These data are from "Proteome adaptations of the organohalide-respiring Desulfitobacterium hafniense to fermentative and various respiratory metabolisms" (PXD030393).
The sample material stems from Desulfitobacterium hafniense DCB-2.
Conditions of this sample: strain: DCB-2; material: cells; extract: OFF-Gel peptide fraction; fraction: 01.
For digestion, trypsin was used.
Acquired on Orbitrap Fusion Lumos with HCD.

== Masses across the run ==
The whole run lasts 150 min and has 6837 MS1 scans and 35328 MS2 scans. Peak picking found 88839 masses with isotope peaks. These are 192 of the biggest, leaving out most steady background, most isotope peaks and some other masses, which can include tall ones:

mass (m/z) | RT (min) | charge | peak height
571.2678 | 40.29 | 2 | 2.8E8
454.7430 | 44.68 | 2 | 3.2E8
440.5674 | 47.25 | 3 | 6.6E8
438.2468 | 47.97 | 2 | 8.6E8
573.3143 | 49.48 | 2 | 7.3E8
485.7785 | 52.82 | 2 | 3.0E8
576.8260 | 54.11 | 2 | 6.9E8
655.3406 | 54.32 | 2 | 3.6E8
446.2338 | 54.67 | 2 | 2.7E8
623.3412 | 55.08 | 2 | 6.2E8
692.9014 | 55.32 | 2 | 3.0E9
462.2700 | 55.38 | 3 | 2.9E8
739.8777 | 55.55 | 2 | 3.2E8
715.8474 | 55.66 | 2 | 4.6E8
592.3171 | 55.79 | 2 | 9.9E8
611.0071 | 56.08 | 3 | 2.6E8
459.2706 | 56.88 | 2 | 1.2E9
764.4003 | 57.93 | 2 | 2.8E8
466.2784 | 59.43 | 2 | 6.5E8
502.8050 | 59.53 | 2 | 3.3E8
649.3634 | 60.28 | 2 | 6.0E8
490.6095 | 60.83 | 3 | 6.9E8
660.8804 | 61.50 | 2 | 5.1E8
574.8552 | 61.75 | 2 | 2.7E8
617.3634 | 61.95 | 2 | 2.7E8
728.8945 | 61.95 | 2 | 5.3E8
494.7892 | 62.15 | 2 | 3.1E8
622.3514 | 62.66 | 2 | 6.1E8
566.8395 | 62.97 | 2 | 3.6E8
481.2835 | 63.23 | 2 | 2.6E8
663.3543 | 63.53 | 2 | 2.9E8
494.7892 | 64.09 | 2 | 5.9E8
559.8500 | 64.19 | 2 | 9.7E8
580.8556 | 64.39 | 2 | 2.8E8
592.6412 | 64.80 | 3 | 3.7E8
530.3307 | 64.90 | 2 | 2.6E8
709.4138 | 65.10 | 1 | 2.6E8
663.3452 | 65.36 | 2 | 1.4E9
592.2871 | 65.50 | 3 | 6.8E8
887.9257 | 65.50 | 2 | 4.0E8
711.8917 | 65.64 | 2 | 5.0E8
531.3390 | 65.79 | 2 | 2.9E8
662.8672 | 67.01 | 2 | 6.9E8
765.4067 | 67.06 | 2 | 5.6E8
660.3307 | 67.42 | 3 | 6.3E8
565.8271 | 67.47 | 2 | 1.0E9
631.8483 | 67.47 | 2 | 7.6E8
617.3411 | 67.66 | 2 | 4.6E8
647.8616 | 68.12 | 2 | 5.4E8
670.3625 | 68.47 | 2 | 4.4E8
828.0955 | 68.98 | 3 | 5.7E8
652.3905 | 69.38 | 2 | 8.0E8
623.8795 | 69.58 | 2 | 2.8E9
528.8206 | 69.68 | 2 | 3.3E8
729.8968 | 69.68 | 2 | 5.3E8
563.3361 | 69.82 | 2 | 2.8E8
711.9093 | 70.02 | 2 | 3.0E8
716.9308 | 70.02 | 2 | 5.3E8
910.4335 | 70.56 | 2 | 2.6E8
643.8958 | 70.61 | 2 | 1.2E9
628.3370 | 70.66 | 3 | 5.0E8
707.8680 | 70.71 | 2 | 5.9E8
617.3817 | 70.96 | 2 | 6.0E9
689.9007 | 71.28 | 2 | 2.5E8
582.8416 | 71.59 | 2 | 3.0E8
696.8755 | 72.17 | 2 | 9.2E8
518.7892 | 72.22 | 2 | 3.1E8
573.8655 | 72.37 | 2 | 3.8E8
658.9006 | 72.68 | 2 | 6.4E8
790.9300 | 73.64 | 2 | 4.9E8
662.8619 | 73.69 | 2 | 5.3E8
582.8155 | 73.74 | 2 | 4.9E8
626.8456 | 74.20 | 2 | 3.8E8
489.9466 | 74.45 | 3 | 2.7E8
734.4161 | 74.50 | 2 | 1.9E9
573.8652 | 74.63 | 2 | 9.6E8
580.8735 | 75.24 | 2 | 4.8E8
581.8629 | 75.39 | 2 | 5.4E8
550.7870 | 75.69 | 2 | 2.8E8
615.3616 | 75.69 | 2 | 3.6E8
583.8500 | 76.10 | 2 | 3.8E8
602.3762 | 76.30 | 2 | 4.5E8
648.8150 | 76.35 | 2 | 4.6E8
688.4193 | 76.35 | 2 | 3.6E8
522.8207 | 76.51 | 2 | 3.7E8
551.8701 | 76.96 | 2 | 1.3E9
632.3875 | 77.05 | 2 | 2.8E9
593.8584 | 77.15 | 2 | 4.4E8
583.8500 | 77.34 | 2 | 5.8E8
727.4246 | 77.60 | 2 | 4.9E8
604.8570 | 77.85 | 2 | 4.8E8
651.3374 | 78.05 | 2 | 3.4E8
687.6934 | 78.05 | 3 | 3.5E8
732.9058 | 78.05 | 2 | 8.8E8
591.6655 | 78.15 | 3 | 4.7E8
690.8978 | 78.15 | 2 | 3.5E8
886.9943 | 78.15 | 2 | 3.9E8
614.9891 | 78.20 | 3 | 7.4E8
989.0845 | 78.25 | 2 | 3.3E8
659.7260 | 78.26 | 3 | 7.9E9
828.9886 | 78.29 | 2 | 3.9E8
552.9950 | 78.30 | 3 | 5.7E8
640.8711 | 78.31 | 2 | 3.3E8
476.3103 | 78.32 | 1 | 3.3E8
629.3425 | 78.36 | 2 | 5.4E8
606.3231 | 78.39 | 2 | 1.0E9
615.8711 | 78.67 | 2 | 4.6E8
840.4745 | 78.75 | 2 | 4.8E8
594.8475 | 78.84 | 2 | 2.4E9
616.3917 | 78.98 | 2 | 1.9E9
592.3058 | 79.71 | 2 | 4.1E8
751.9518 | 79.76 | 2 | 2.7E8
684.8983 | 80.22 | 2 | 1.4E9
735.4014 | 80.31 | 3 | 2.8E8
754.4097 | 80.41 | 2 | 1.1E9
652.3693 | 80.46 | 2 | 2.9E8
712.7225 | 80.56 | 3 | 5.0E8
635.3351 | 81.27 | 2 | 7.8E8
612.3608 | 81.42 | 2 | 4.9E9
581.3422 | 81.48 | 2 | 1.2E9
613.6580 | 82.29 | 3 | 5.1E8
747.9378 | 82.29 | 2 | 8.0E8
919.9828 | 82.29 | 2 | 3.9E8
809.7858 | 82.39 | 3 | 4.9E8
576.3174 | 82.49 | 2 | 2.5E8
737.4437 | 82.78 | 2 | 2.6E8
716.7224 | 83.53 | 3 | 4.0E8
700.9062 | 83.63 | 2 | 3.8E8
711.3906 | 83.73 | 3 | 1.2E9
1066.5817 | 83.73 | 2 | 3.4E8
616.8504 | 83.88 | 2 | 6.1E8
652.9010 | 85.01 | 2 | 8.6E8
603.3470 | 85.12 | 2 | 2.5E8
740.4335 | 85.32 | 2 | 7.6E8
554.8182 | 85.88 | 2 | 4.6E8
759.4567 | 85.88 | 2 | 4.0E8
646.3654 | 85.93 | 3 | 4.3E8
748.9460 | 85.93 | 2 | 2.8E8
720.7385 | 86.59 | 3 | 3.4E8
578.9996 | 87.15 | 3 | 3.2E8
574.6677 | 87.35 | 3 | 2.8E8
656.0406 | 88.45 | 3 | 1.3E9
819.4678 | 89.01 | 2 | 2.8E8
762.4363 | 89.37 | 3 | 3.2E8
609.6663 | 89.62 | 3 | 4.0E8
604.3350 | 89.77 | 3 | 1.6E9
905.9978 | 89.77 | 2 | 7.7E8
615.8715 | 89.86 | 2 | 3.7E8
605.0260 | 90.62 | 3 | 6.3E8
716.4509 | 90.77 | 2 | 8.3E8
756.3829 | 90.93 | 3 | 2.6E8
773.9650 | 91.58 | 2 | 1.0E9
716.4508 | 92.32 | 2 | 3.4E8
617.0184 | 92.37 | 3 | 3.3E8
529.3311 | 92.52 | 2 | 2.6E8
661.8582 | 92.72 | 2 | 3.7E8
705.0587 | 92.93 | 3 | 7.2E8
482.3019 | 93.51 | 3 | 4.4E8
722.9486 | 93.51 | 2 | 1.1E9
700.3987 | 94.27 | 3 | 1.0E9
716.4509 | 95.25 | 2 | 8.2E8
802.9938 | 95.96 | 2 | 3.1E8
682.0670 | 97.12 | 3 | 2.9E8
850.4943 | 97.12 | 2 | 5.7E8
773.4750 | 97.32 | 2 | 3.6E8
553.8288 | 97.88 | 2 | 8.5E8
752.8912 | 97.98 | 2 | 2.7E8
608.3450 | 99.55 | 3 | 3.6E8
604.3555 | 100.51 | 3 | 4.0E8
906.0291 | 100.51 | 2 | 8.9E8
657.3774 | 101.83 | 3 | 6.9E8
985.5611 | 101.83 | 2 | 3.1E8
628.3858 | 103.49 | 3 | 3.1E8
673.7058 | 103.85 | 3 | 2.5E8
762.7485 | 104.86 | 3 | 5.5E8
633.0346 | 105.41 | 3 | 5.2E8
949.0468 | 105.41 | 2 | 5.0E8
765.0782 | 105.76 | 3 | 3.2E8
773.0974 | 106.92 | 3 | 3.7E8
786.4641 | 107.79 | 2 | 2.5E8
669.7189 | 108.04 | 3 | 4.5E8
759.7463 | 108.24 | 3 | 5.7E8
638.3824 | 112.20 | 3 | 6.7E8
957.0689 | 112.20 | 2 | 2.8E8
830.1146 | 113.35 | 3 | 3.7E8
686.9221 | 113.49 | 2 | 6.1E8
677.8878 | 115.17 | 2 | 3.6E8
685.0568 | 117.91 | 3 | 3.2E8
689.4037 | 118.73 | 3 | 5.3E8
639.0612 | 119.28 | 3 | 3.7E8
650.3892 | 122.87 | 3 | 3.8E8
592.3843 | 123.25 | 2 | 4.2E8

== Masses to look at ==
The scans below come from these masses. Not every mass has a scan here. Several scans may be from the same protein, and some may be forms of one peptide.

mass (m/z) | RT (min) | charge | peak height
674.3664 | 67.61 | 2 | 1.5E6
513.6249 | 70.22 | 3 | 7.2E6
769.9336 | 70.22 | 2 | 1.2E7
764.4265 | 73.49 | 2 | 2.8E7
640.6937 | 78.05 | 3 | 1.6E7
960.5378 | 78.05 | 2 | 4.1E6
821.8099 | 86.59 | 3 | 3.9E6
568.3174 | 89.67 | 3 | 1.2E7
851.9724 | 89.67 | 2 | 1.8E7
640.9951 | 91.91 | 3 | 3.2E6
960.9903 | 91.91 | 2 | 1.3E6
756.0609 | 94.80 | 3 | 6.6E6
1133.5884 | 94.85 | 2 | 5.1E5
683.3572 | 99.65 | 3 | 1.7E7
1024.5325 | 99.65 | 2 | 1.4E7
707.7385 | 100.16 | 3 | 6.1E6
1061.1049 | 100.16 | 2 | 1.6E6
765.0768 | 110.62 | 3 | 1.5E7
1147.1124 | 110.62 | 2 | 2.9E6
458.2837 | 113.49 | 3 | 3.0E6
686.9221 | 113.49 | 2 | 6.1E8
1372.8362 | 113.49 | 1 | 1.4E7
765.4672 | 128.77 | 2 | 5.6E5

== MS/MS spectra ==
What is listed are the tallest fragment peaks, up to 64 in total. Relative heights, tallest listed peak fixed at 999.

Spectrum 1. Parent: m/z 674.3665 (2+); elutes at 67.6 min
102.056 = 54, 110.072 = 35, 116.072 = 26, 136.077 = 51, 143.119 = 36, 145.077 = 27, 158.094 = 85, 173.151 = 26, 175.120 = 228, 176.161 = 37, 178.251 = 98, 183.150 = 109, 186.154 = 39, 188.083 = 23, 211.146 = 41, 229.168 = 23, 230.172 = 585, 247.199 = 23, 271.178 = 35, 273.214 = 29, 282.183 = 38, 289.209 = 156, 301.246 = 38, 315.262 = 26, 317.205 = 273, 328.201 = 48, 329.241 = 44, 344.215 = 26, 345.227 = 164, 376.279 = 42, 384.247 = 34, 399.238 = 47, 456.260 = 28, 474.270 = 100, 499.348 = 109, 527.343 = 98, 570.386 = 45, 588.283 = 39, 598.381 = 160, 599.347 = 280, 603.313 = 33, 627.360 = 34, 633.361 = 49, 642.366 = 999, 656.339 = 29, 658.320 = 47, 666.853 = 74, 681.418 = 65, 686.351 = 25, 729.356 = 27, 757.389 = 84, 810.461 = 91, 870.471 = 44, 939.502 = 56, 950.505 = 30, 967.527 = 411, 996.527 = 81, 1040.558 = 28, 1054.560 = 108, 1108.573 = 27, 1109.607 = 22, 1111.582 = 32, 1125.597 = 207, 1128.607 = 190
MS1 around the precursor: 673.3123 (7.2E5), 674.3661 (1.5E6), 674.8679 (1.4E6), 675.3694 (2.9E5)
Best candidate: (tmt)-SPIAM(ox)EEGLR 99%
Protein: Elongation factor Tu (tuf, B8G1W4)
Assigned peaks: 102.056 [E immonium], 158.094 [y1-17], 175.120 [y1], 230.172 [intact tag], 271.178 [y2-17], 282.183 [internal-PIA], 289.209 [a1], 317.205 [b1], 328.201 [y3-17], 345.227 [y3], 456.260 [y4-18], 474.270 [y4], 499.348 [a3], 527.343 [b3], 570.386 [a4], 598.381 [b4], 603.313 [y5], 642.366 [p-64^2], 681.418 [b5-64], 686.351 [y6-64], 757.389 [y7-64], 810.461 [b6-64], 870.471 [y8-64], 939.502 [b7-64], 967.527 [y9-64], 996.527 [b8-64], 1109.607 [b9-64]

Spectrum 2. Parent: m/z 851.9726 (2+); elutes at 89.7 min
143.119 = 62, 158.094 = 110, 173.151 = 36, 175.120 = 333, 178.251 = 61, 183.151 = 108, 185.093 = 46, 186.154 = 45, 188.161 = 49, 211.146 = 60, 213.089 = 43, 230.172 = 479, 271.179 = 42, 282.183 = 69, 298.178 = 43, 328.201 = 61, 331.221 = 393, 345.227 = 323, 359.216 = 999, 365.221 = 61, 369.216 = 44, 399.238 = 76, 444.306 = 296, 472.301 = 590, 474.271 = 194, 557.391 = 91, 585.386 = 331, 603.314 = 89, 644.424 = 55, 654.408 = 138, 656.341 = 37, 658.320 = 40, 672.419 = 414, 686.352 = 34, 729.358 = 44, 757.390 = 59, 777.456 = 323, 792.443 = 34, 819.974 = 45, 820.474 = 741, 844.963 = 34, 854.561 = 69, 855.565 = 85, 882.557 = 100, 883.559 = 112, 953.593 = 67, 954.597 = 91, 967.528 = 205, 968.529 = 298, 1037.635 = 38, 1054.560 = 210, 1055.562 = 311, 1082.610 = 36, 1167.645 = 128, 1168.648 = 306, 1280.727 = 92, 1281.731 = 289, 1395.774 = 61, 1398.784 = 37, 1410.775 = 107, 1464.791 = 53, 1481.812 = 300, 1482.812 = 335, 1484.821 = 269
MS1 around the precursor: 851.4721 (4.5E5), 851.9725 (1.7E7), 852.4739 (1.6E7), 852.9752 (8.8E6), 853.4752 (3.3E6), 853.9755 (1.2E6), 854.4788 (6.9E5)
Against scan 1, this peptide measures about 355.21 Da heavier. Recurring here: that scan's y1, y3, y4 and y5. Shifted by that mass: that scan's b1 to 672.419 (b4 here), b3 to 882.557 (b6 here), b4 to 953.593 (b7 here).
Best candidate: (tmt)-EIISPIAM(ox)EEGLR 99%
Protein: Elongation factor Tu (tuf, B8G1W4)
Assigned peaks: 158.094 [y1-17], 175.120 [y1], 183.151 [internal-PI-28], 185.093 [internal-SP], 211.146 [internal-PI], 230.172 [intact tag], 271.179 [y2-17], 282.183 [internal-PIA], 298.178 [internal-ISP], 328.201 [y3-17], 331.221 [a1], 345.227 [y3], 359.216 [b1], 369.216 [internal-SPIA], 444.306 [a2], 472.301 [b2], 474.271 [y4], 557.391 [a3], 585.386 [b3], 603.314 [y5], 644.424 [a4], 654.408 [b4-18], 672.419 [b4], 686.352 [y6-64], 757.390 [y7-64], 819.974 [p-64^2], 854.561 [a6], 882.557 [b6], 883.559 [b6 M+1], 953.593 [b7], 967.528 [y9-64], 1054.560 [y10-64], 1167.645 [y11-64], 1280.727 [y12-64]

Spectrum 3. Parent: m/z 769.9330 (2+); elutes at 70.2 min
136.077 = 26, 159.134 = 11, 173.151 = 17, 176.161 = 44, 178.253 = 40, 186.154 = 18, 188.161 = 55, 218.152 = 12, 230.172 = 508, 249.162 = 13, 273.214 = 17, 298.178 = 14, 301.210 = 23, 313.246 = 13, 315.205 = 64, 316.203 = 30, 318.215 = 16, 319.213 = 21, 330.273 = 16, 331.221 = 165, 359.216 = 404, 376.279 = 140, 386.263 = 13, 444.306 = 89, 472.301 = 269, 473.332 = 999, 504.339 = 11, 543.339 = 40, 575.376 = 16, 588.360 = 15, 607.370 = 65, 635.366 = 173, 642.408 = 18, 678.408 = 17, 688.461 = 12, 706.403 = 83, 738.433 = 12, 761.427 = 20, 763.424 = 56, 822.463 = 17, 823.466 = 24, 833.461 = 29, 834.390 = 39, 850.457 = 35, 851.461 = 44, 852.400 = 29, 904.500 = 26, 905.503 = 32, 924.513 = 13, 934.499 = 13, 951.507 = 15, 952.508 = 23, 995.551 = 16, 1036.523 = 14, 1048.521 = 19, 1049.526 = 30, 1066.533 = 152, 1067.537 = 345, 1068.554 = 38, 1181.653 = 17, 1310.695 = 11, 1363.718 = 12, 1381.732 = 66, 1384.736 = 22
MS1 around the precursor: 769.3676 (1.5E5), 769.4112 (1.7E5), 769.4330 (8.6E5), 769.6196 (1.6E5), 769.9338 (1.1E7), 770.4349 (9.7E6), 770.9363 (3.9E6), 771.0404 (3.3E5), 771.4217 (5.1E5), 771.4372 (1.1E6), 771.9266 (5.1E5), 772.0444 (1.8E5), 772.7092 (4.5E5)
Best candidate: (tmt)-ELYAGSTDPK(tmt) 99%
Protein: Formate dehydrogenase, alpha subunit (Dhaf_4271, B8FUK6)
Assigned peaks: 136.077 [Y immonium], 230.172 [intact tag], 331.221 [a1], 359.216 [b1], 376.279 [y1], 444.306 [a2], 472.301 [b2], 473.332 [y2], 588.360 [y3], 607.370 [a3], 635.366 [b3], 678.408 [a4], 706.403 [b4], 761.427 [p-17^2], 763.424 [b5], 822.463 [a6], 833.461 [y6], 850.457 [b6], 904.500 [y7], 951.507 [b7], 1048.521 [b8-18], 1066.533 [b8]

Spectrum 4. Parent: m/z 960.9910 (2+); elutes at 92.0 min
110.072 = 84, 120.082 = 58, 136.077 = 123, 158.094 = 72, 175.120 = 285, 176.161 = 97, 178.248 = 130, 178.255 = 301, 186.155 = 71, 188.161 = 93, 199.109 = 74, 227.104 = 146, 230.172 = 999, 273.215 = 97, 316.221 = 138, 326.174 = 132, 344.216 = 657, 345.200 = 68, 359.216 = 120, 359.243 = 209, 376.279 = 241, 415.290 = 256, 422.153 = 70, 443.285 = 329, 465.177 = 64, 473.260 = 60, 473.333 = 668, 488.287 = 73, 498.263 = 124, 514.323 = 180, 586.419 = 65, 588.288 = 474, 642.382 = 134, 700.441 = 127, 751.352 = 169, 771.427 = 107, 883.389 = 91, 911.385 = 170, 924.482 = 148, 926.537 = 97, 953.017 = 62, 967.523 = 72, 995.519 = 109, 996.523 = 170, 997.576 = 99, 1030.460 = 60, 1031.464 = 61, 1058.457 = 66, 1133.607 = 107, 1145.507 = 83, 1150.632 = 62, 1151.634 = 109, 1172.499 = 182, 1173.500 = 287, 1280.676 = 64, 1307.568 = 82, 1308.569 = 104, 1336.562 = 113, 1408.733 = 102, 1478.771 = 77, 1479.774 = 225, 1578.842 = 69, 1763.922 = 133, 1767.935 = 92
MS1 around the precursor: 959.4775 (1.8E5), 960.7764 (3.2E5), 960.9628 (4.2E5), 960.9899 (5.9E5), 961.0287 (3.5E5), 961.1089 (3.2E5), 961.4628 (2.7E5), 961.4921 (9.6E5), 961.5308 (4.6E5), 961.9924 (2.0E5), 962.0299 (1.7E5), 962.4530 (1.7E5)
Best candidate: (tmt)-ENDYC(cam)FNYLPK(tmt) 99%
Protein: Formate dehydrogenase, alpha subunit (Dhaf_4271, B8FUK6)
Assigned peaks: 120.082 [F immonium], 136.077 [Y immonium], 230.172 [intact tag], 359.216 [b1], 376.279 [y1], 422.153 [internal-C(cam)FN], 473.260 [b2], 473.333 [y2], 586.419 [y3], 588.288 [b3], 751.352 [b4], 883.389 [a5], 911.385 [b5], 1030.460 [a6], 1031.464 [a6 M+1], 1058.457 [b6], 1172.499 [b7]

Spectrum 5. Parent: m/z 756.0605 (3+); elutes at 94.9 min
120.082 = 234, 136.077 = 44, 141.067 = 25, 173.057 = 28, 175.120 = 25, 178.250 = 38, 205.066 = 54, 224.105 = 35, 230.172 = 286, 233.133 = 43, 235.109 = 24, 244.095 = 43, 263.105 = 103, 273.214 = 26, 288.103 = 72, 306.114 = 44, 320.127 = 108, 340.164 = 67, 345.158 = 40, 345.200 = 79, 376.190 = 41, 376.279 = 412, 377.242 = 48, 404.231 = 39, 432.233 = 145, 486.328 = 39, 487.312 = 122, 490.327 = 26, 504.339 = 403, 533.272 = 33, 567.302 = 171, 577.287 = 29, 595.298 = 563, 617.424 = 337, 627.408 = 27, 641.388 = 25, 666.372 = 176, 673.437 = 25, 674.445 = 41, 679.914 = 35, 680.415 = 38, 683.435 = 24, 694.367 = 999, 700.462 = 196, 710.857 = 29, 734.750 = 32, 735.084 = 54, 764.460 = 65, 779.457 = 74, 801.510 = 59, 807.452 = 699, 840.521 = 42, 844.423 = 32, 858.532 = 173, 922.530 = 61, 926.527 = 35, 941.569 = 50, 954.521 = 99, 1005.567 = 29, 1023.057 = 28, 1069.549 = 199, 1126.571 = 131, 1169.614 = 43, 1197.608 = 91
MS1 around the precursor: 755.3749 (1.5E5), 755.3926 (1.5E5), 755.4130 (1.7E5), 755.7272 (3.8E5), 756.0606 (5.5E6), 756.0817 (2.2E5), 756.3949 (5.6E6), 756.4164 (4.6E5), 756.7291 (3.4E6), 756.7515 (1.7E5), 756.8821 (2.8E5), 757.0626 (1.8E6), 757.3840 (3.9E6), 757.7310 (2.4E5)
Best candidate: (tmt)-DSYVIFDGAM(ox)GTM(ox)LQK(tmt) 99%
Protein: Homocysteine S-methyltransferase (Dhaf_0839, B8FX16)
Assigned peaks: 120.082 [F immonium], 136.077 [Y immonium], 173.057 [internal-DG], 205.066 [internal-M(ox)G], 230.172 [intact tag], 235.109 [internal-FD-28], 244.095 [internal-DGA], 263.105 [internal-FD], 288.103 [internal-M(ox)GT-18], 306.114 [internal-M(ox)GT], 320.127 [internal-FDG], 345.200 [b1], 376.190 [internal-IFD], 376.279 [y1], 432.233 [b2], 486.328 [y2-18], 487.312 [y2-17], 504.339 [y2], 567.302 [a3], 577.287 [b3-18], 595.298 [b3], 617.424 [y3], 666.372 [a4], 694.367 [b4], 700.462 [y4-64], 764.460 [y4], 779.457 [a5], 801.510 [y5-64], 807.452 [b5], 858.532 [y6-64], 922.530 [y6], 926.527 [a6], 954.521 [b6], 1005.567 [y7-64], 1069.549 [b7], 1126.571 [b8], 1169.614 [a9], 1197.608 [b9]

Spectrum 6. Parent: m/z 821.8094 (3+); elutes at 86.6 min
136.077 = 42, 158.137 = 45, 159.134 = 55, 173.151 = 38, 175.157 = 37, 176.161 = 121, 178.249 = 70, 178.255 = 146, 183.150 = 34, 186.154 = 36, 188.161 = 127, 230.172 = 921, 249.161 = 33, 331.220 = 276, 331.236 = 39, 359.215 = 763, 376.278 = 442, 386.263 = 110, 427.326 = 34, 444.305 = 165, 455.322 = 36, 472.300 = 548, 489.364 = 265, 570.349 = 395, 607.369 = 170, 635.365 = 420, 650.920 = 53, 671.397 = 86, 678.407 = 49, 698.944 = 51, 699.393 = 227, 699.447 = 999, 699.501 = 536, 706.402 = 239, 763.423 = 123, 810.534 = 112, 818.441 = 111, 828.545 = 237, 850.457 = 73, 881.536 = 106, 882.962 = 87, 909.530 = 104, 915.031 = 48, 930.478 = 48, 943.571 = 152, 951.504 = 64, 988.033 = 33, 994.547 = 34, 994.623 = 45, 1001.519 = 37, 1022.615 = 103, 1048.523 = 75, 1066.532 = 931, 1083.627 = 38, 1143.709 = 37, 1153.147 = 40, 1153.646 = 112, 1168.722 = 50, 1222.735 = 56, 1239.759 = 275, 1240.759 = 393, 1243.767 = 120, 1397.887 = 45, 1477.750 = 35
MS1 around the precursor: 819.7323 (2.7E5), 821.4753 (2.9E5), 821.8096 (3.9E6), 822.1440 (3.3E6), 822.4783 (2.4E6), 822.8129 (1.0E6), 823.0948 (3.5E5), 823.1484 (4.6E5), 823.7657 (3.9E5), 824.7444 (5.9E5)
Relative to scan 3, this peptide measures about 924.55 Da heavier. Shared peaks include that scan's b2, b3, b4, b5, b6, b7, b8 and y1. Shifted by that mass: that scan's y2 to 1397.887 (y8 here).
Best candidate: (tmt)-ELYAGSTDPK(tmt)DEPILK(tmt) 99%
Protein: Formate dehydrogenase, alpha subunit (Dhaf_4271, B8FUK6)
Assigned peaks: 136.077 [Y immonium], 230.172 [intact tag], 331.220 [a1], 359.215 [b1], 376.278 [y1], 427.326 [internal-PK(tmt)-28], 444.305 [a2], 455.322 [internal-PK(tmt)], 472.300 [b2], 489.364 [y2], 570.349 [internal-DPK(tmt)], 607.369 [a3], 635.365 [b3], 650.920 [y7^2], 671.397 [internal-TDPK(tmt)], 678.407 [a4], 699.393 [internal-PK(tmt)DE], 699.447 [y8^2], 699.501 [y4], 706.402 [b4], 763.423 [b5], 810.534 [y5-18], 818.441 [b11^2], 828.545 [y5], 850.457 [b6], 882.962 [b12^2], 909.530 [internal-PK(tmt)DEPI], 915.031 [y13^2], 943.571 [y6], 951.504 [b7], 988.033 [b14^2], 1048.523 [b8-18], 1066.532 [b8], 1397.887 [y8]

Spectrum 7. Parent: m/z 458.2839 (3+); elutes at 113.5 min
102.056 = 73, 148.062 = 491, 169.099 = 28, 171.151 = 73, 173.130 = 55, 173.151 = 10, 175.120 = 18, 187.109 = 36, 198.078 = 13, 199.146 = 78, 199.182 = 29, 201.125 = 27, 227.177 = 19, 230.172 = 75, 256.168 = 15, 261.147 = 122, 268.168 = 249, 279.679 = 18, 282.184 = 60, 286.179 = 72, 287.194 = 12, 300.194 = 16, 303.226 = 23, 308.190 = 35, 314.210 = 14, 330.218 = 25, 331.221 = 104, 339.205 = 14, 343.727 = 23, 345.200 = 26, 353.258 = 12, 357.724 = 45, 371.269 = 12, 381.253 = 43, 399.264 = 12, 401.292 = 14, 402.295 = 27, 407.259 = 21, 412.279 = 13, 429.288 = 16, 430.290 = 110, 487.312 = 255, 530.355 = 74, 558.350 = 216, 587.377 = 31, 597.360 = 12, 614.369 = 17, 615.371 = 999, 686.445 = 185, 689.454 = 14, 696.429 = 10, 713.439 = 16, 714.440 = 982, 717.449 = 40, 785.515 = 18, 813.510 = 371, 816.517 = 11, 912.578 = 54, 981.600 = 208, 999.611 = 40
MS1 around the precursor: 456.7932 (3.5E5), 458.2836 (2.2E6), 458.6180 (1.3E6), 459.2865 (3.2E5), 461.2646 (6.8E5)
Best candidate: (tmt)-TVGAGVVVSIIE 99%
Protein: Elongation factor Tu (tuf, B8G1W4)
Assigned peaks: 102.056 [E immonium], 148.062 [y1], 169.099 [internal-VS-18], 171.151 [internal-VV-28], 173.130 [internal-SI-28], 187.109 [internal-VS], 199.146 [internal-VV], 199.182 [internal-II-28], 201.125 [internal-SI], 227.177 [internal-II], 230.172 [intact tag], 256.168 [internal-GVV], 261.147 [y2], 268.168 [internal-VVS-18], 282.184 [internal-VSI-18], 286.179 [internal-VVS], 300.194 [internal-VSI], 303.226 [a1], 314.210 [internal-SII], 331.221 [b1], 399.264 [internal-VVSI], 402.295 [a2], 412.279 [b2-18], 430.290 [b2], 487.312 [b3], 530.355 [a4], 558.350 [b4], 587.377 [a5], 597.360 [b5-18], 615.371 [b5], 686.445 [a6], 696.429 [b6-18], 714.440 [b6], 785.515 [a7], 813.510 [b7], 912.578 [b8], 981.600 [b9-18], 999.611 [b9]

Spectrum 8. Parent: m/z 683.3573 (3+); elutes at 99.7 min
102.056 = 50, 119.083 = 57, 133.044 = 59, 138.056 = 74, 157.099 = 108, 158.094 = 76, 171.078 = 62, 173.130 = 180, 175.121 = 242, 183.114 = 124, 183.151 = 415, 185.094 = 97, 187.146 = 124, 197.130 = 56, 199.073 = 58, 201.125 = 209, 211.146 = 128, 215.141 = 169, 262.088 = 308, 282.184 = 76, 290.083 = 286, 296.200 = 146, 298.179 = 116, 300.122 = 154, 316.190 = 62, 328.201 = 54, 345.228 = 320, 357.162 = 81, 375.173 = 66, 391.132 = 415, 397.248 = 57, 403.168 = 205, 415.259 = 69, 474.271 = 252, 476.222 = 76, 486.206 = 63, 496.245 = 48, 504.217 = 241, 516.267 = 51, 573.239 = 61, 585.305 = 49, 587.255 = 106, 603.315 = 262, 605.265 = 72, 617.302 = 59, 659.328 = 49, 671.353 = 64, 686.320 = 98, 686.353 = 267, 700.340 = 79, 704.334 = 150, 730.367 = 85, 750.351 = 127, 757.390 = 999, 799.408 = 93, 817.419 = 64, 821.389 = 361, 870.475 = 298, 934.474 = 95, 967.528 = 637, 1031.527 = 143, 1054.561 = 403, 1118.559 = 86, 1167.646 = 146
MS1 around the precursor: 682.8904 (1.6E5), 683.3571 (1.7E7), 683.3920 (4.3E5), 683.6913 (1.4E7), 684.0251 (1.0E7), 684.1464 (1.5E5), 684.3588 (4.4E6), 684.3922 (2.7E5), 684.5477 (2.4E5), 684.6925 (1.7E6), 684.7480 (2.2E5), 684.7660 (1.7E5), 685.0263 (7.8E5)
Against scan 2, this peptide measures about 345.12 Da heavier. The peaks in common include scan 2's y1, y3, y4 and y5. Shifted by that mass: scan 2's b1 to 704.334 (b6 here), b2 to 817.419 (b7 here).
Best candidate: VTITC(cam)EIISPIAM(ox)EEGLR 99%
Protein: Elongation factor Tu (tuf, B8G1W4)
Assigned peaks: 102.056 [E immonium], 133.044 [C(cam) immonium], 158.094 [y1-17], 173.130 [a2], 175.121 [y1], 183.114 [b2-18], 201.125 [b2], 282.184 [internal-PIA], 296.200 [b3-18], 298.179 [internal-ISP], 316.190 [internal-TIT], 328.201 [y3-17], 345.228 [y3], 357.162 [internal-ITC(cam)-18], 375.173 [internal-ITC(cam)], 391.132 [internal-TC(cam)E], 397.248 [b4-18], 403.168 [internal-C(cam)EI], 415.259 [b4], 474.271 [y4], 476.222 [internal-TITC(cam)], 504.217 [internal-ITC(cam)E], 516.267 [y9^2], 585.305 [y5-18], 603.315 [y5], 686.320 [b6-18], 686.353 [y6-64], 704.334 [b6], 750.351 [y6], 757.390 [y7-64], 799.408 [b7-18], 817.419 [b7], 821.389 [y7], 870.475 [y8-64], 934.474 [y8], 967.528 [y9-64], 1031.527 [y9], 1054.561 [y10-64], 1118.559 [y10], 1167.646 [y11-64]

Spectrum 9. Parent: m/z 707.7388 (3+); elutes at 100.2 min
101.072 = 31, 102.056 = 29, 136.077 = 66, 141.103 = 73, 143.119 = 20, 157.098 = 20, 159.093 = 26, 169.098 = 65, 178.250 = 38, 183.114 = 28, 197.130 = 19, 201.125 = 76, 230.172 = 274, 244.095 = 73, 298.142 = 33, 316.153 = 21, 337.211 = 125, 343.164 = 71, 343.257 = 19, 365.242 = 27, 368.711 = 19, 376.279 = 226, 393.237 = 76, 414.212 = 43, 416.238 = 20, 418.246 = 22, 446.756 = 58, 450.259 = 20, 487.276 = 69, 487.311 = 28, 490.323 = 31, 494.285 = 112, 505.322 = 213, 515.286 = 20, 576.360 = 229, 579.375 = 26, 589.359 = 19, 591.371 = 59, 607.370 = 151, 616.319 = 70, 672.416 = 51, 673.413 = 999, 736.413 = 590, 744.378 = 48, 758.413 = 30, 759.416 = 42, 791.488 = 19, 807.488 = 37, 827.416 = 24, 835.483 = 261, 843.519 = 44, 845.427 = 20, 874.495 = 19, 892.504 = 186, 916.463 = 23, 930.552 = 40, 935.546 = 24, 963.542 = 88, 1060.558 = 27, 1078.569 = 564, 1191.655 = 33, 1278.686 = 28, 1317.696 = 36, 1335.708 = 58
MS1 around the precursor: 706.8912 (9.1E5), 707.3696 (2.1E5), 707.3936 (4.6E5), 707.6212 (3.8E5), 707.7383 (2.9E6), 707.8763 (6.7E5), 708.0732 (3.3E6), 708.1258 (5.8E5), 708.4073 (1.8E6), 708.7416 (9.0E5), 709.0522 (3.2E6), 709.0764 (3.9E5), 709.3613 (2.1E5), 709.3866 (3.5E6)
Best candidate: (tmt)-YTLEVGADISGIPAEK(tmt) 99%
Protein: Formate dehydrogenase, alpha subunit (Dhaf_4271, B8FUK6)
Assigned peaks: 102.056 [E immonium], 136.077 [Y immonium], 141.103 [internal-PA-28], 157.098 [internal-VG], 169.098 [internal-PA], 183.114 [internal-IS-18], 201.125 [internal-IS], 230.172 [intact tag], 244.095 [internal-GAD], 298.142 [internal-PAE], 316.153 [internal-DIS], 337.211 [y4^2], 343.164 [internal-VGAD], 365.242 [a1], 376.279 [y1], 393.237 [b1], 487.311 [y2-18], 494.285 [b2], 505.322 [y2], 576.360 [y3], 579.375 [a3], 589.359 [b3-18], 607.370 [b3], 673.413 [y4], 736.413 [b4], 807.488 [a5], 835.483 [b5], 843.519 [y6], 874.495 [b6-18], 892.504 [b6], 930.552 [y7], 935.546 [a7], 963.542 [b7], 1060.558 [b8-18], 1078.569 [b8], 1191.655 [b9], 1278.686 [b10], 1317.696 [b11-18], 1335.708 [b11]

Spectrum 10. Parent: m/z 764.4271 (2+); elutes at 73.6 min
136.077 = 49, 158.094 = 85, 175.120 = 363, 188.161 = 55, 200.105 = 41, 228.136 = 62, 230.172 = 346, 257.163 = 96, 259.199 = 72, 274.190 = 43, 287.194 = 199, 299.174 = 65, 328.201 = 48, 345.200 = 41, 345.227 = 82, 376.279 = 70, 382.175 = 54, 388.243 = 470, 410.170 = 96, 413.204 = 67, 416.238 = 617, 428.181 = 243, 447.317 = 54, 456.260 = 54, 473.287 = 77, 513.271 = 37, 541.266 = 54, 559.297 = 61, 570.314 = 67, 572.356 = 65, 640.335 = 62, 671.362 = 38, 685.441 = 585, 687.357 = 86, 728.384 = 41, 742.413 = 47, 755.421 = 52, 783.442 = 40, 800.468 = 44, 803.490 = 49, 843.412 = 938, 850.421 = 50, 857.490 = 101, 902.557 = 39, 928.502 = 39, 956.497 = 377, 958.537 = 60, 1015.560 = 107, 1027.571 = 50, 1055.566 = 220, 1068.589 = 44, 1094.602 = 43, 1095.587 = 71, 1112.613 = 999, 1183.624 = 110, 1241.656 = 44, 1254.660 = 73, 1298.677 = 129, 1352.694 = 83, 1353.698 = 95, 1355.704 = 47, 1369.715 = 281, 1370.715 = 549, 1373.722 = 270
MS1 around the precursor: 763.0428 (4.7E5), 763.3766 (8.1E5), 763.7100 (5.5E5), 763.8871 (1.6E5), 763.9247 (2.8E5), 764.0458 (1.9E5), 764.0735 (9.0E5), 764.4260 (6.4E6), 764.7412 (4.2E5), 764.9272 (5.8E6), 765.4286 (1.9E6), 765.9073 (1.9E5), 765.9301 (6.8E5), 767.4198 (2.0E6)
Best candidate: (tmt)-GEPGTGDIVQAVR 99%
Protein: Pyridoxal 5'-phosphate synthase subunit PdxS (pdxS, B8FZR3)
Assigned peaks: 158.094 [y1-17], 175.120 [y1], 200.105 [internal-QA], 228.136 [internal-VQ], 230.172 [intact tag], 257.163 [y2-17], 259.199 [a1], 274.190 [y2], 287.194 [b1], 299.174 [internal-VQA], 328.201 [y3-17], 345.227 [y3], 388.243 [a2], 416.238 [b2], 428.181 [internal-PGTGD], 456.260 [y4-17], 473.287 [y4], 541.266 [internal-PGTGDI], 570.314 [b4], 572.356 [y5], 671.362 [b5], 685.441 [y6], 728.384 [b6], 755.421 [p-18^2], 783.442 [y7-17], 800.468 [y7], 843.412 [b7], 857.490 [y8], 928.502 [a8], 956.497 [b8], 958.537 [y9], 1015.560 [y10], 1027.571 [a9], 1055.566 [b9], 1094.602 [y11-18], 1095.587 [y11-17], 1112.613 [y11], 1183.624 [b10], 1241.656 [y12], 1254.660 [b11]

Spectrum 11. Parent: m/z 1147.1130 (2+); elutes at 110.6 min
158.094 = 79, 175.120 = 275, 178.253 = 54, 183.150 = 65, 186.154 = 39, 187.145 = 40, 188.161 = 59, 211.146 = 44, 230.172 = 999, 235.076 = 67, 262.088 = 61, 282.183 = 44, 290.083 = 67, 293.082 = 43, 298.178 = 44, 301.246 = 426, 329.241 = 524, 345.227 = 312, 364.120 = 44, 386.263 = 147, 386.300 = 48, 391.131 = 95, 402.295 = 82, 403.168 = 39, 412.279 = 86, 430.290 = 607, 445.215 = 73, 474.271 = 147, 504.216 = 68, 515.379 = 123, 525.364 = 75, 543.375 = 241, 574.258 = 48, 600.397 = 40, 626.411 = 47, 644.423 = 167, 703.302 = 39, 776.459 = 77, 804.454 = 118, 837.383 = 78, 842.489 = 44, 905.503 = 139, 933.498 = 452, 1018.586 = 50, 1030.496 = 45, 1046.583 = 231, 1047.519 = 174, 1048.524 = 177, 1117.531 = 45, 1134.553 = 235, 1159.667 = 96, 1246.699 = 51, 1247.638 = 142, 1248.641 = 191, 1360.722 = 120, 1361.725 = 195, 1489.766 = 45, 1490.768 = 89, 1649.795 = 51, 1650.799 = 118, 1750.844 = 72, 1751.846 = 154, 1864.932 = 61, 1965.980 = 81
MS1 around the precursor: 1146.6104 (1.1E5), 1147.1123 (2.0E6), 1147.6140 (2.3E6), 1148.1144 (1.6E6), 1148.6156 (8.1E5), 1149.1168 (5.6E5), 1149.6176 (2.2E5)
Relative to scan 8, the neutral mass is about 245.16 Da heavier. Recurring here: scan 8's y1, y3 and y4.
Best candidate: (tmt)-VTITC(cam)EIISPIAM(diox)EEGLR 85%; alternatively another sequence or form 15%
Protein: Elongation factor Tu (tuf, B8G1W4)
Assigned peaks: 158.094 [y1-17], 175.120 [y1], 183.150 [internal-PI-28], 211.146 [internal-PI], 230.172 [intact tag], 235.076 [internal-AM(diox)], 262.088 [internal-TC(cam)], 282.183 [internal-PIA], 290.083 [internal-C(cam)E], 293.082 [internal-M(diox)E], 298.178 [internal-ISP], 301.246 [a1], 329.241 [b1], 345.227 [y3], 364.120 [internal-AM(diox)E], 391.131 [internal-TC(cam)E], 402.295 [a2], 403.168 [internal-C(cam)EI], 412.279 [b2-18], 430.290 [b2], 445.215 [internal-PIAM(diox)], 474.271 [y4], 504.216 [internal-ITC(cam)E], 515.379 [a3], 525.364 [b3-18], 543.375 [b3], 574.258 [internal-PIAM(diox)E], 626.411 [b4-18], 644.423 [b4], 703.302 [internal-PIAM(diox)EE], 776.459 [a5], 804.454 [b5], 837.383 [y7], 905.503 [a6], 933.498 [b6], 1018.586 [a7], 1030.496 [y9-17], 1046.583 [b7], 1047.519 [y9], 1048.524 [y9 M+1], 1117.531 [y10-17], 1134.553 [y10], 1159.667 [b8], 1246.699 [b9], 1247.638 [y11], 1248.641 [y11 M+1], 1360.722 [y12], 1361.725 [y12 M+1], 1489.766 [y13], 1649.795 [y14], 1750.844 [y15]

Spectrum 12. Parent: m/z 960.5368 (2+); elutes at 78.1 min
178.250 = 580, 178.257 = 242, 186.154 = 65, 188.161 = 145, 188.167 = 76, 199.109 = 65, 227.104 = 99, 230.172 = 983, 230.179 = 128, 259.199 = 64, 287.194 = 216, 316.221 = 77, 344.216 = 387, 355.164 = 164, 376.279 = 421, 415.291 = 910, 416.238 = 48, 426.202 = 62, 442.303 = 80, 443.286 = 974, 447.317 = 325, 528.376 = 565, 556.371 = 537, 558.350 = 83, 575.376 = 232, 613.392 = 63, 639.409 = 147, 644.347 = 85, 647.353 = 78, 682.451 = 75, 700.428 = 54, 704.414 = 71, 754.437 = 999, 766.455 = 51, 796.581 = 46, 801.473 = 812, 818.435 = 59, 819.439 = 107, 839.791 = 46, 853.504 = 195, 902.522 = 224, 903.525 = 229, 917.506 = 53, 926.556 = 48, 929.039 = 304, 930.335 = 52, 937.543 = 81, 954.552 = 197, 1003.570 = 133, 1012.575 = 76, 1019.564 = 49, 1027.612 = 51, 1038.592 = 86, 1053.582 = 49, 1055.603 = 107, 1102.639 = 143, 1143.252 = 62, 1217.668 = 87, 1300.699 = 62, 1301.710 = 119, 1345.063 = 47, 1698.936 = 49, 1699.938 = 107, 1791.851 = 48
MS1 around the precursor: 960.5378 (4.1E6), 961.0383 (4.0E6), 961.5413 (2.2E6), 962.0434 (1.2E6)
Best candidate: (tmt)-GGVIM(ox)DVTTPEQAK(tmt) 99%
Protein: Pyridoxal 5'-phosphate synthase subunit PdxS (pdxS, B8FZR3)
Assigned peaks: 199.109 [internal-TP], 227.104 [internal-PE], 230.172 [intact tag], 259.199 [a1], 287.194 [b1], 316.221 [a2], 344.216 [b2], 355.164 [internal-PEQ], 376.279 [y1], 415.291 [a3], 426.202 [internal-PEQA], 443.286 [b3], 447.317 [y2], 528.376 [a4], 556.371 [b4], 558.350 [y3-17], 575.376 [y3], 639.409 [b5-64], 704.414 [y4], 754.437 [b6-64], 801.473 [y5], 818.435 [b6], 853.504 [b7-64], 902.522 [y6], 903.525 [y6 M+1], 917.506 [b7], 954.552 [b8-64], 1003.570 [y7], 1055.603 [b9-64], 1102.639 [y8], 1217.668 [y9], 1300.699 [y10-64]

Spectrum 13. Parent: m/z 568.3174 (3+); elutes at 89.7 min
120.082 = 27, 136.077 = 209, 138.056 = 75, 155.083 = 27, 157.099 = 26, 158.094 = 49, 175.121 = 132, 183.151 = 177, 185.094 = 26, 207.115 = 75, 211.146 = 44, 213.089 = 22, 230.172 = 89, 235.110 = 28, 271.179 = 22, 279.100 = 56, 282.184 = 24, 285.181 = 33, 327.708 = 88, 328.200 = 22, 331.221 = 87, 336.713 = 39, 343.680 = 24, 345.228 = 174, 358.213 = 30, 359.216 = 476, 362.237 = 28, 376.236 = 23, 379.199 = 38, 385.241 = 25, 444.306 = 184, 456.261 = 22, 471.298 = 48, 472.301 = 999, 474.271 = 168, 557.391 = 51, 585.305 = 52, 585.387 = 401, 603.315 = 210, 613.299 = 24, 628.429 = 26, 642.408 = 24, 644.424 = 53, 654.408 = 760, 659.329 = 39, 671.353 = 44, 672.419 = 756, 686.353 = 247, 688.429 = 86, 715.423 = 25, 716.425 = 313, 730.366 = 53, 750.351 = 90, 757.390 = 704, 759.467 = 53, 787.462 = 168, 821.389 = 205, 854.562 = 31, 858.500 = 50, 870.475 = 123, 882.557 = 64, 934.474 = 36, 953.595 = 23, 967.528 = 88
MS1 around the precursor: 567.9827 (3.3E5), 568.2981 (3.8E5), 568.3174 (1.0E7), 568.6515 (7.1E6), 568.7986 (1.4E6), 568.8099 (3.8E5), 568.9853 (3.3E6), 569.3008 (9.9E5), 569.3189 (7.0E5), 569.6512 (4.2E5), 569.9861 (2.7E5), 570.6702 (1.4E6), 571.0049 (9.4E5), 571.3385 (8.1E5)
Same neutral mass as scan 2, at another charge and at about the same time. Shared peaks include scan 2's b3, b4, b6, b7, y1, y3, y4 and y5.
Best candidate: (tmt)-EIISPIAM(ox)EEGLR 99%
Protein: Elongation factor Tu (tuf, B8G1W4)
Assigned peaks: 157.099 [internal-SP-28], 158.094 [y1-17], 175.121 [y1], 183.151 [internal-PI-28], 185.094 [internal-SP], 211.146 [internal-PI], 230.172 [intact tag], 271.179 [y2-17], 282.184 [internal-PIA], 328.200 [y3-17], 331.221 [a1], 345.228 [y3], 359.216 [b1], 444.306 [a2], 456.261 [y4-18], 472.301 [b2], 474.271 [y4], 557.391 [a3], 585.305 [y5-18], 585.387 [b3], 603.315 [y5], 644.424 [a4], 654.408 [b4-18], 672.419 [b4], 686.353 [y6-64], 750.351 [y6], 757.390 [y7-64], 821.389 [y7], 854.562 [a6], 870.475 [y8-64], 882.557 [b6], 934.474 [y8], 953.595 [b7], 967.528 [y9-64]

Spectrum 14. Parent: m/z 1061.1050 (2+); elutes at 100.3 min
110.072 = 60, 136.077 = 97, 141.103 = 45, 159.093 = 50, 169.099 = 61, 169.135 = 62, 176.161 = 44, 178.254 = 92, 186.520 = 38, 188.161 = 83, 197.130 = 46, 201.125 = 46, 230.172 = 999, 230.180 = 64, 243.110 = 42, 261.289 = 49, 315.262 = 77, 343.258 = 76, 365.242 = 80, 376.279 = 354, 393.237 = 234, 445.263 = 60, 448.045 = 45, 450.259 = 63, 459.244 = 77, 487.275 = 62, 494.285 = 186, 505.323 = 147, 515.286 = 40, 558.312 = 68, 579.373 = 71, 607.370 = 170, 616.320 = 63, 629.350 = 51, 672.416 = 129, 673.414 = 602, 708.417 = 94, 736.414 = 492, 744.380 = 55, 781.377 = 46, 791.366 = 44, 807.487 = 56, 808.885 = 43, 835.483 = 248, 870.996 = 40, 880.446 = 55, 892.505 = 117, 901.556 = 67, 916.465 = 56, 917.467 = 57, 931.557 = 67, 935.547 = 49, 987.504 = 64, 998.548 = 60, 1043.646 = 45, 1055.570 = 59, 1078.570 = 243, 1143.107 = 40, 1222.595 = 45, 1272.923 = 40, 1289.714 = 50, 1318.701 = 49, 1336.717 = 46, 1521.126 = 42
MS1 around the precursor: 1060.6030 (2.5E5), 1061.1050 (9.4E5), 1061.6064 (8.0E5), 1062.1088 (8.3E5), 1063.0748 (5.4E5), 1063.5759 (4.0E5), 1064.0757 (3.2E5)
Same neutral mass as scan 9, in a different charge state and at about the same time. Shared peaks include that scan's b3, b4, b5, b6, b8, y1, y2 and y4.
Best candidate: (tmt)-YTLEVGADISGIPAEK(tmt) 99%
Protein: Formate dehydrogenase, alpha subunit (Dhaf_4271, B8FUK6)
Assigned peaks: 136.077 [Y immonium], 141.103 [internal-PA-28], 169.099 [internal-PA], 201.125 [internal-IS], 230.172 [intact tag], 365.242 [a1], 376.279 [y1], 393.237 [b1], 494.285 [b2], 505.323 [y2], 579.373 [a3], 607.370 [b3], 673.414 [y4], 708.417 [a4], 736.414 [b4], 807.487 [a5], 835.483 [b5], 892.505 [b6], 1043.646 [y8], 1078.570 [b8]

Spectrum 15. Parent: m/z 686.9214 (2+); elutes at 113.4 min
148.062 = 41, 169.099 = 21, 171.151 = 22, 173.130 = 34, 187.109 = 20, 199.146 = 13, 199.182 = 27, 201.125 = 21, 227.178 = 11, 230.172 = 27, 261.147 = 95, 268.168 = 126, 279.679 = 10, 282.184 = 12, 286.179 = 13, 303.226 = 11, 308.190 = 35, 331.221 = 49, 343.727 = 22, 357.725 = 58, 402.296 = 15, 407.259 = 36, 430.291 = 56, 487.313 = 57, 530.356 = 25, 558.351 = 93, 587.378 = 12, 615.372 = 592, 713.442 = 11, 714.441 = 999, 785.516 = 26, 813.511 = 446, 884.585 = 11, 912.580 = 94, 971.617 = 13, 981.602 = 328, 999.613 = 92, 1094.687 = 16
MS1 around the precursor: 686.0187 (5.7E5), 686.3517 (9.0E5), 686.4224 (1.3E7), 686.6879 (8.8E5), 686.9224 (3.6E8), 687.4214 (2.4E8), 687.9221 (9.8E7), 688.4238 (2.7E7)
The same neutral mass as scan 7, at another charge and at about the same time. The peaks in common include scan 7's b4, b5, b6, b7, b8, b9, y1 and y2.
Best candidate: (tmt)-TVGAGVVVSIIE 99%
Protein: Elongation factor Tu (tuf, B8G1W4)
Assigned peaks: 148.062 [y1], 169.099 [internal-VS-18], 171.151 [internal-VV-28], 173.130 [internal-SI-28], 187.109 [internal-VS], 199.146 [internal-VV], 199.182 [internal-II-28], 201.125 [internal-SI], 227.178 [internal-II], 230.172 [intact tag], 261.147 [y2], 268.168 [internal-VVS-18], 286.179 [internal-VVS], 303.226 [a1], 331.221 [b1], 402.296 [a2], 430.291 [b2], 487.313 [b3], 530.356 [a4], 558.351 [b4], 587.378 [a5], 615.372 [b5], 714.441 [b6], 785.516 [a7], 813.511 [b7], 884.585 [a8], 912.580 [b8], 971.617 [a9], 981.602 [b9-18], 999.613 [b9], 1094.687 [b10-18]

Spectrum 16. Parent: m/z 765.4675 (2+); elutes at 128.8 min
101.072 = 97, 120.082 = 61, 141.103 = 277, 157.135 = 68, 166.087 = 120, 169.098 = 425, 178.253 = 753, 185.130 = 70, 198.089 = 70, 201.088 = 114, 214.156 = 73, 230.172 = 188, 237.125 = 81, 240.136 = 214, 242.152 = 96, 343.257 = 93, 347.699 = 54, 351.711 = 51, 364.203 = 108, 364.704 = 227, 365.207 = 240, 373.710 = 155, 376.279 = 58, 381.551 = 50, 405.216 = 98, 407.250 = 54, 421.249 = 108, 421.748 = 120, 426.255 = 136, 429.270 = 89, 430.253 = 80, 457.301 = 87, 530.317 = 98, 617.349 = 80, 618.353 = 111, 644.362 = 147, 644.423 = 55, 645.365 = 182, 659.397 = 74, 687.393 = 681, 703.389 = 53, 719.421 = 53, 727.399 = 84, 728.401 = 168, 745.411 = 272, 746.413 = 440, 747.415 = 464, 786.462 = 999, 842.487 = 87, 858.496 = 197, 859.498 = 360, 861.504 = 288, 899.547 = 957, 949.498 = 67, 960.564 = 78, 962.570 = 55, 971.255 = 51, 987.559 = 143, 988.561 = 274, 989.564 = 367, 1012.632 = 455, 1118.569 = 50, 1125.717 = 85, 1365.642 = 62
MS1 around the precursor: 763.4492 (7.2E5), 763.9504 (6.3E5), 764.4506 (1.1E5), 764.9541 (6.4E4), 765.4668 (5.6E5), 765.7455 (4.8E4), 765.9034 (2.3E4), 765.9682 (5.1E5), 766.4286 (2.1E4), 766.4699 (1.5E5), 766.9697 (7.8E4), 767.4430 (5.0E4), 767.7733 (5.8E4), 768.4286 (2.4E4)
Best candidate: (tmt)-INTEVILLPAAF 99%
Protein: Formate dehydrogenase, alpha subunit (Dhaf_4271, B8FUK6)
Assigned peaks: 120.082 [F immonium], 166.087 [y1], 230.172 [intact tag], 237.125 [y2], 240.136 [internal-PAA], 343.257 [b1], 405.216 [y4], 457.301 [b2], 659.397 [a4], 687.393 [b4], 786.462 [b5], 899.547 [b6], 1012.632 [b7], 1125.717 [b8]

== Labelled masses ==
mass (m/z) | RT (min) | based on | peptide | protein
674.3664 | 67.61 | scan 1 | (tmt)-SPIAM(ox)EEGLR | tuf
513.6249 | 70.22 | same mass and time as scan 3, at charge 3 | (tmt)-ELYAGSTDPK(tmt) | Formate dehydrogenase, alpha subunit (B8FUK6)
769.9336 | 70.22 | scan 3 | (tmt)-ELYAGSTDPK(tmt) | Formate dehydrogenase, alpha subunit (B8FUK6)
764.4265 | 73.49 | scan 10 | (tmt)-GEPGTGDIVQAVR | pdxS
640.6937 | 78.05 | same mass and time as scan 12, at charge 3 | (tmt)-GGVIM(ox)DVTTPEQAK(tmt) | pdxS
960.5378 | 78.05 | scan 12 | (tmt)-GGVIM(ox)DVTTPEQAK(tmt) | pdxS
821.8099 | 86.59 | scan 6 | (tmt)-ELYAGSTDPK(tmt)DEPILK(tmt) | Formate dehydrogenase, alpha subunit (B8FUK6)
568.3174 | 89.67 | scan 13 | (tmt)-EIISPIAM(ox)EEGLR | tuf
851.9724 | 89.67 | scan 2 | (tmt)-EIISPIAM(ox)EEGLR | tuf
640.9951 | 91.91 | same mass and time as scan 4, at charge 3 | (tmt)-ENDYC(cam)FNYLPK(tmt) | Formate dehydrogenase, alpha subunit (B8FUK6)
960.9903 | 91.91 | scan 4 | (tmt)-ENDYC(cam)FNYLPK(tmt) | Formate dehydrogenase, alpha subunit (B8FUK6)
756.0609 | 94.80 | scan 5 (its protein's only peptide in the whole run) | (tmt)-DSYVIFDGAM(ox)GTM(ox)LQK(tmt) | Homocysteine S-methyltransferase (B8FX16) (rests on one peptide)
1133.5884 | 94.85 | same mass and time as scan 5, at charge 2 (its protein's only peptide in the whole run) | (tmt)-DSYVIFDGAM(ox)GTM(ox)LQK(tmt) | Homocysteine S-methyltransferase (B8FX16) (rests on one peptide)
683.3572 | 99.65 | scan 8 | VTITC(cam)EIISPIAM(ox)EEGLR | tuf
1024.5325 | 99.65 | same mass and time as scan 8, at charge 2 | VTITC(cam)EIISPIAM(ox)EEGLR | tuf
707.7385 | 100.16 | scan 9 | (tmt)-YTLEVGADISGIPAEK(tmt) | Formate dehydrogenase, alpha subunit (B8FUK6)
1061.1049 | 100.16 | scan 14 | (tmt)-YTLEVGADISGIPAEK(tmt) | Formate dehydrogenase, alpha subunit (B8FUK6)
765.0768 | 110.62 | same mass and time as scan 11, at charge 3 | (tmt)-VTITC(cam)EIISPIAM(diox)EEGLR | tuf
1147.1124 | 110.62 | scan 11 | (tmt)-VTITC(cam)EIISPIAM(diox)EEGLR | tuf
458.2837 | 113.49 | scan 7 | (tmt)-TVGAGVVVSIIE | tuf
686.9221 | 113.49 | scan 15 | (tmt)-TVGAGVVVSIIE | tuf
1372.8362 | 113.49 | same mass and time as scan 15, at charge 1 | (tmt)-TVGAGVVVSIIE | tuf
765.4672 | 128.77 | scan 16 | (tmt)-INTEVILLPAAF | Formate dehydrogenase, alpha subunit (B8FUK6)

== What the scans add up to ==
- Scans 1, 2, 7, 8, 11, 13 and 15: 4 peptides of Elongation factor Tu (tuf, B8G1W4). These scans cover residues 363-380 and 389-400 of its 400 residues.
- Scans 3, 4, 6, 9, 14 and 16: 5 peptides of Formate dehydrogenase, alpha subunit (Dhaf_4271, B8FUK6). These scans cover residues 365-380, 498-508, 590-601 and 645-660 of its 1016 residues.
- Scans 10 and 12: 2 peptides of Pyridoxal 5'-phosphate synthase subunit PdxS (pdxS, B8FZR3). These scans cover residues 18-31 and 149-161 of its 291 residues.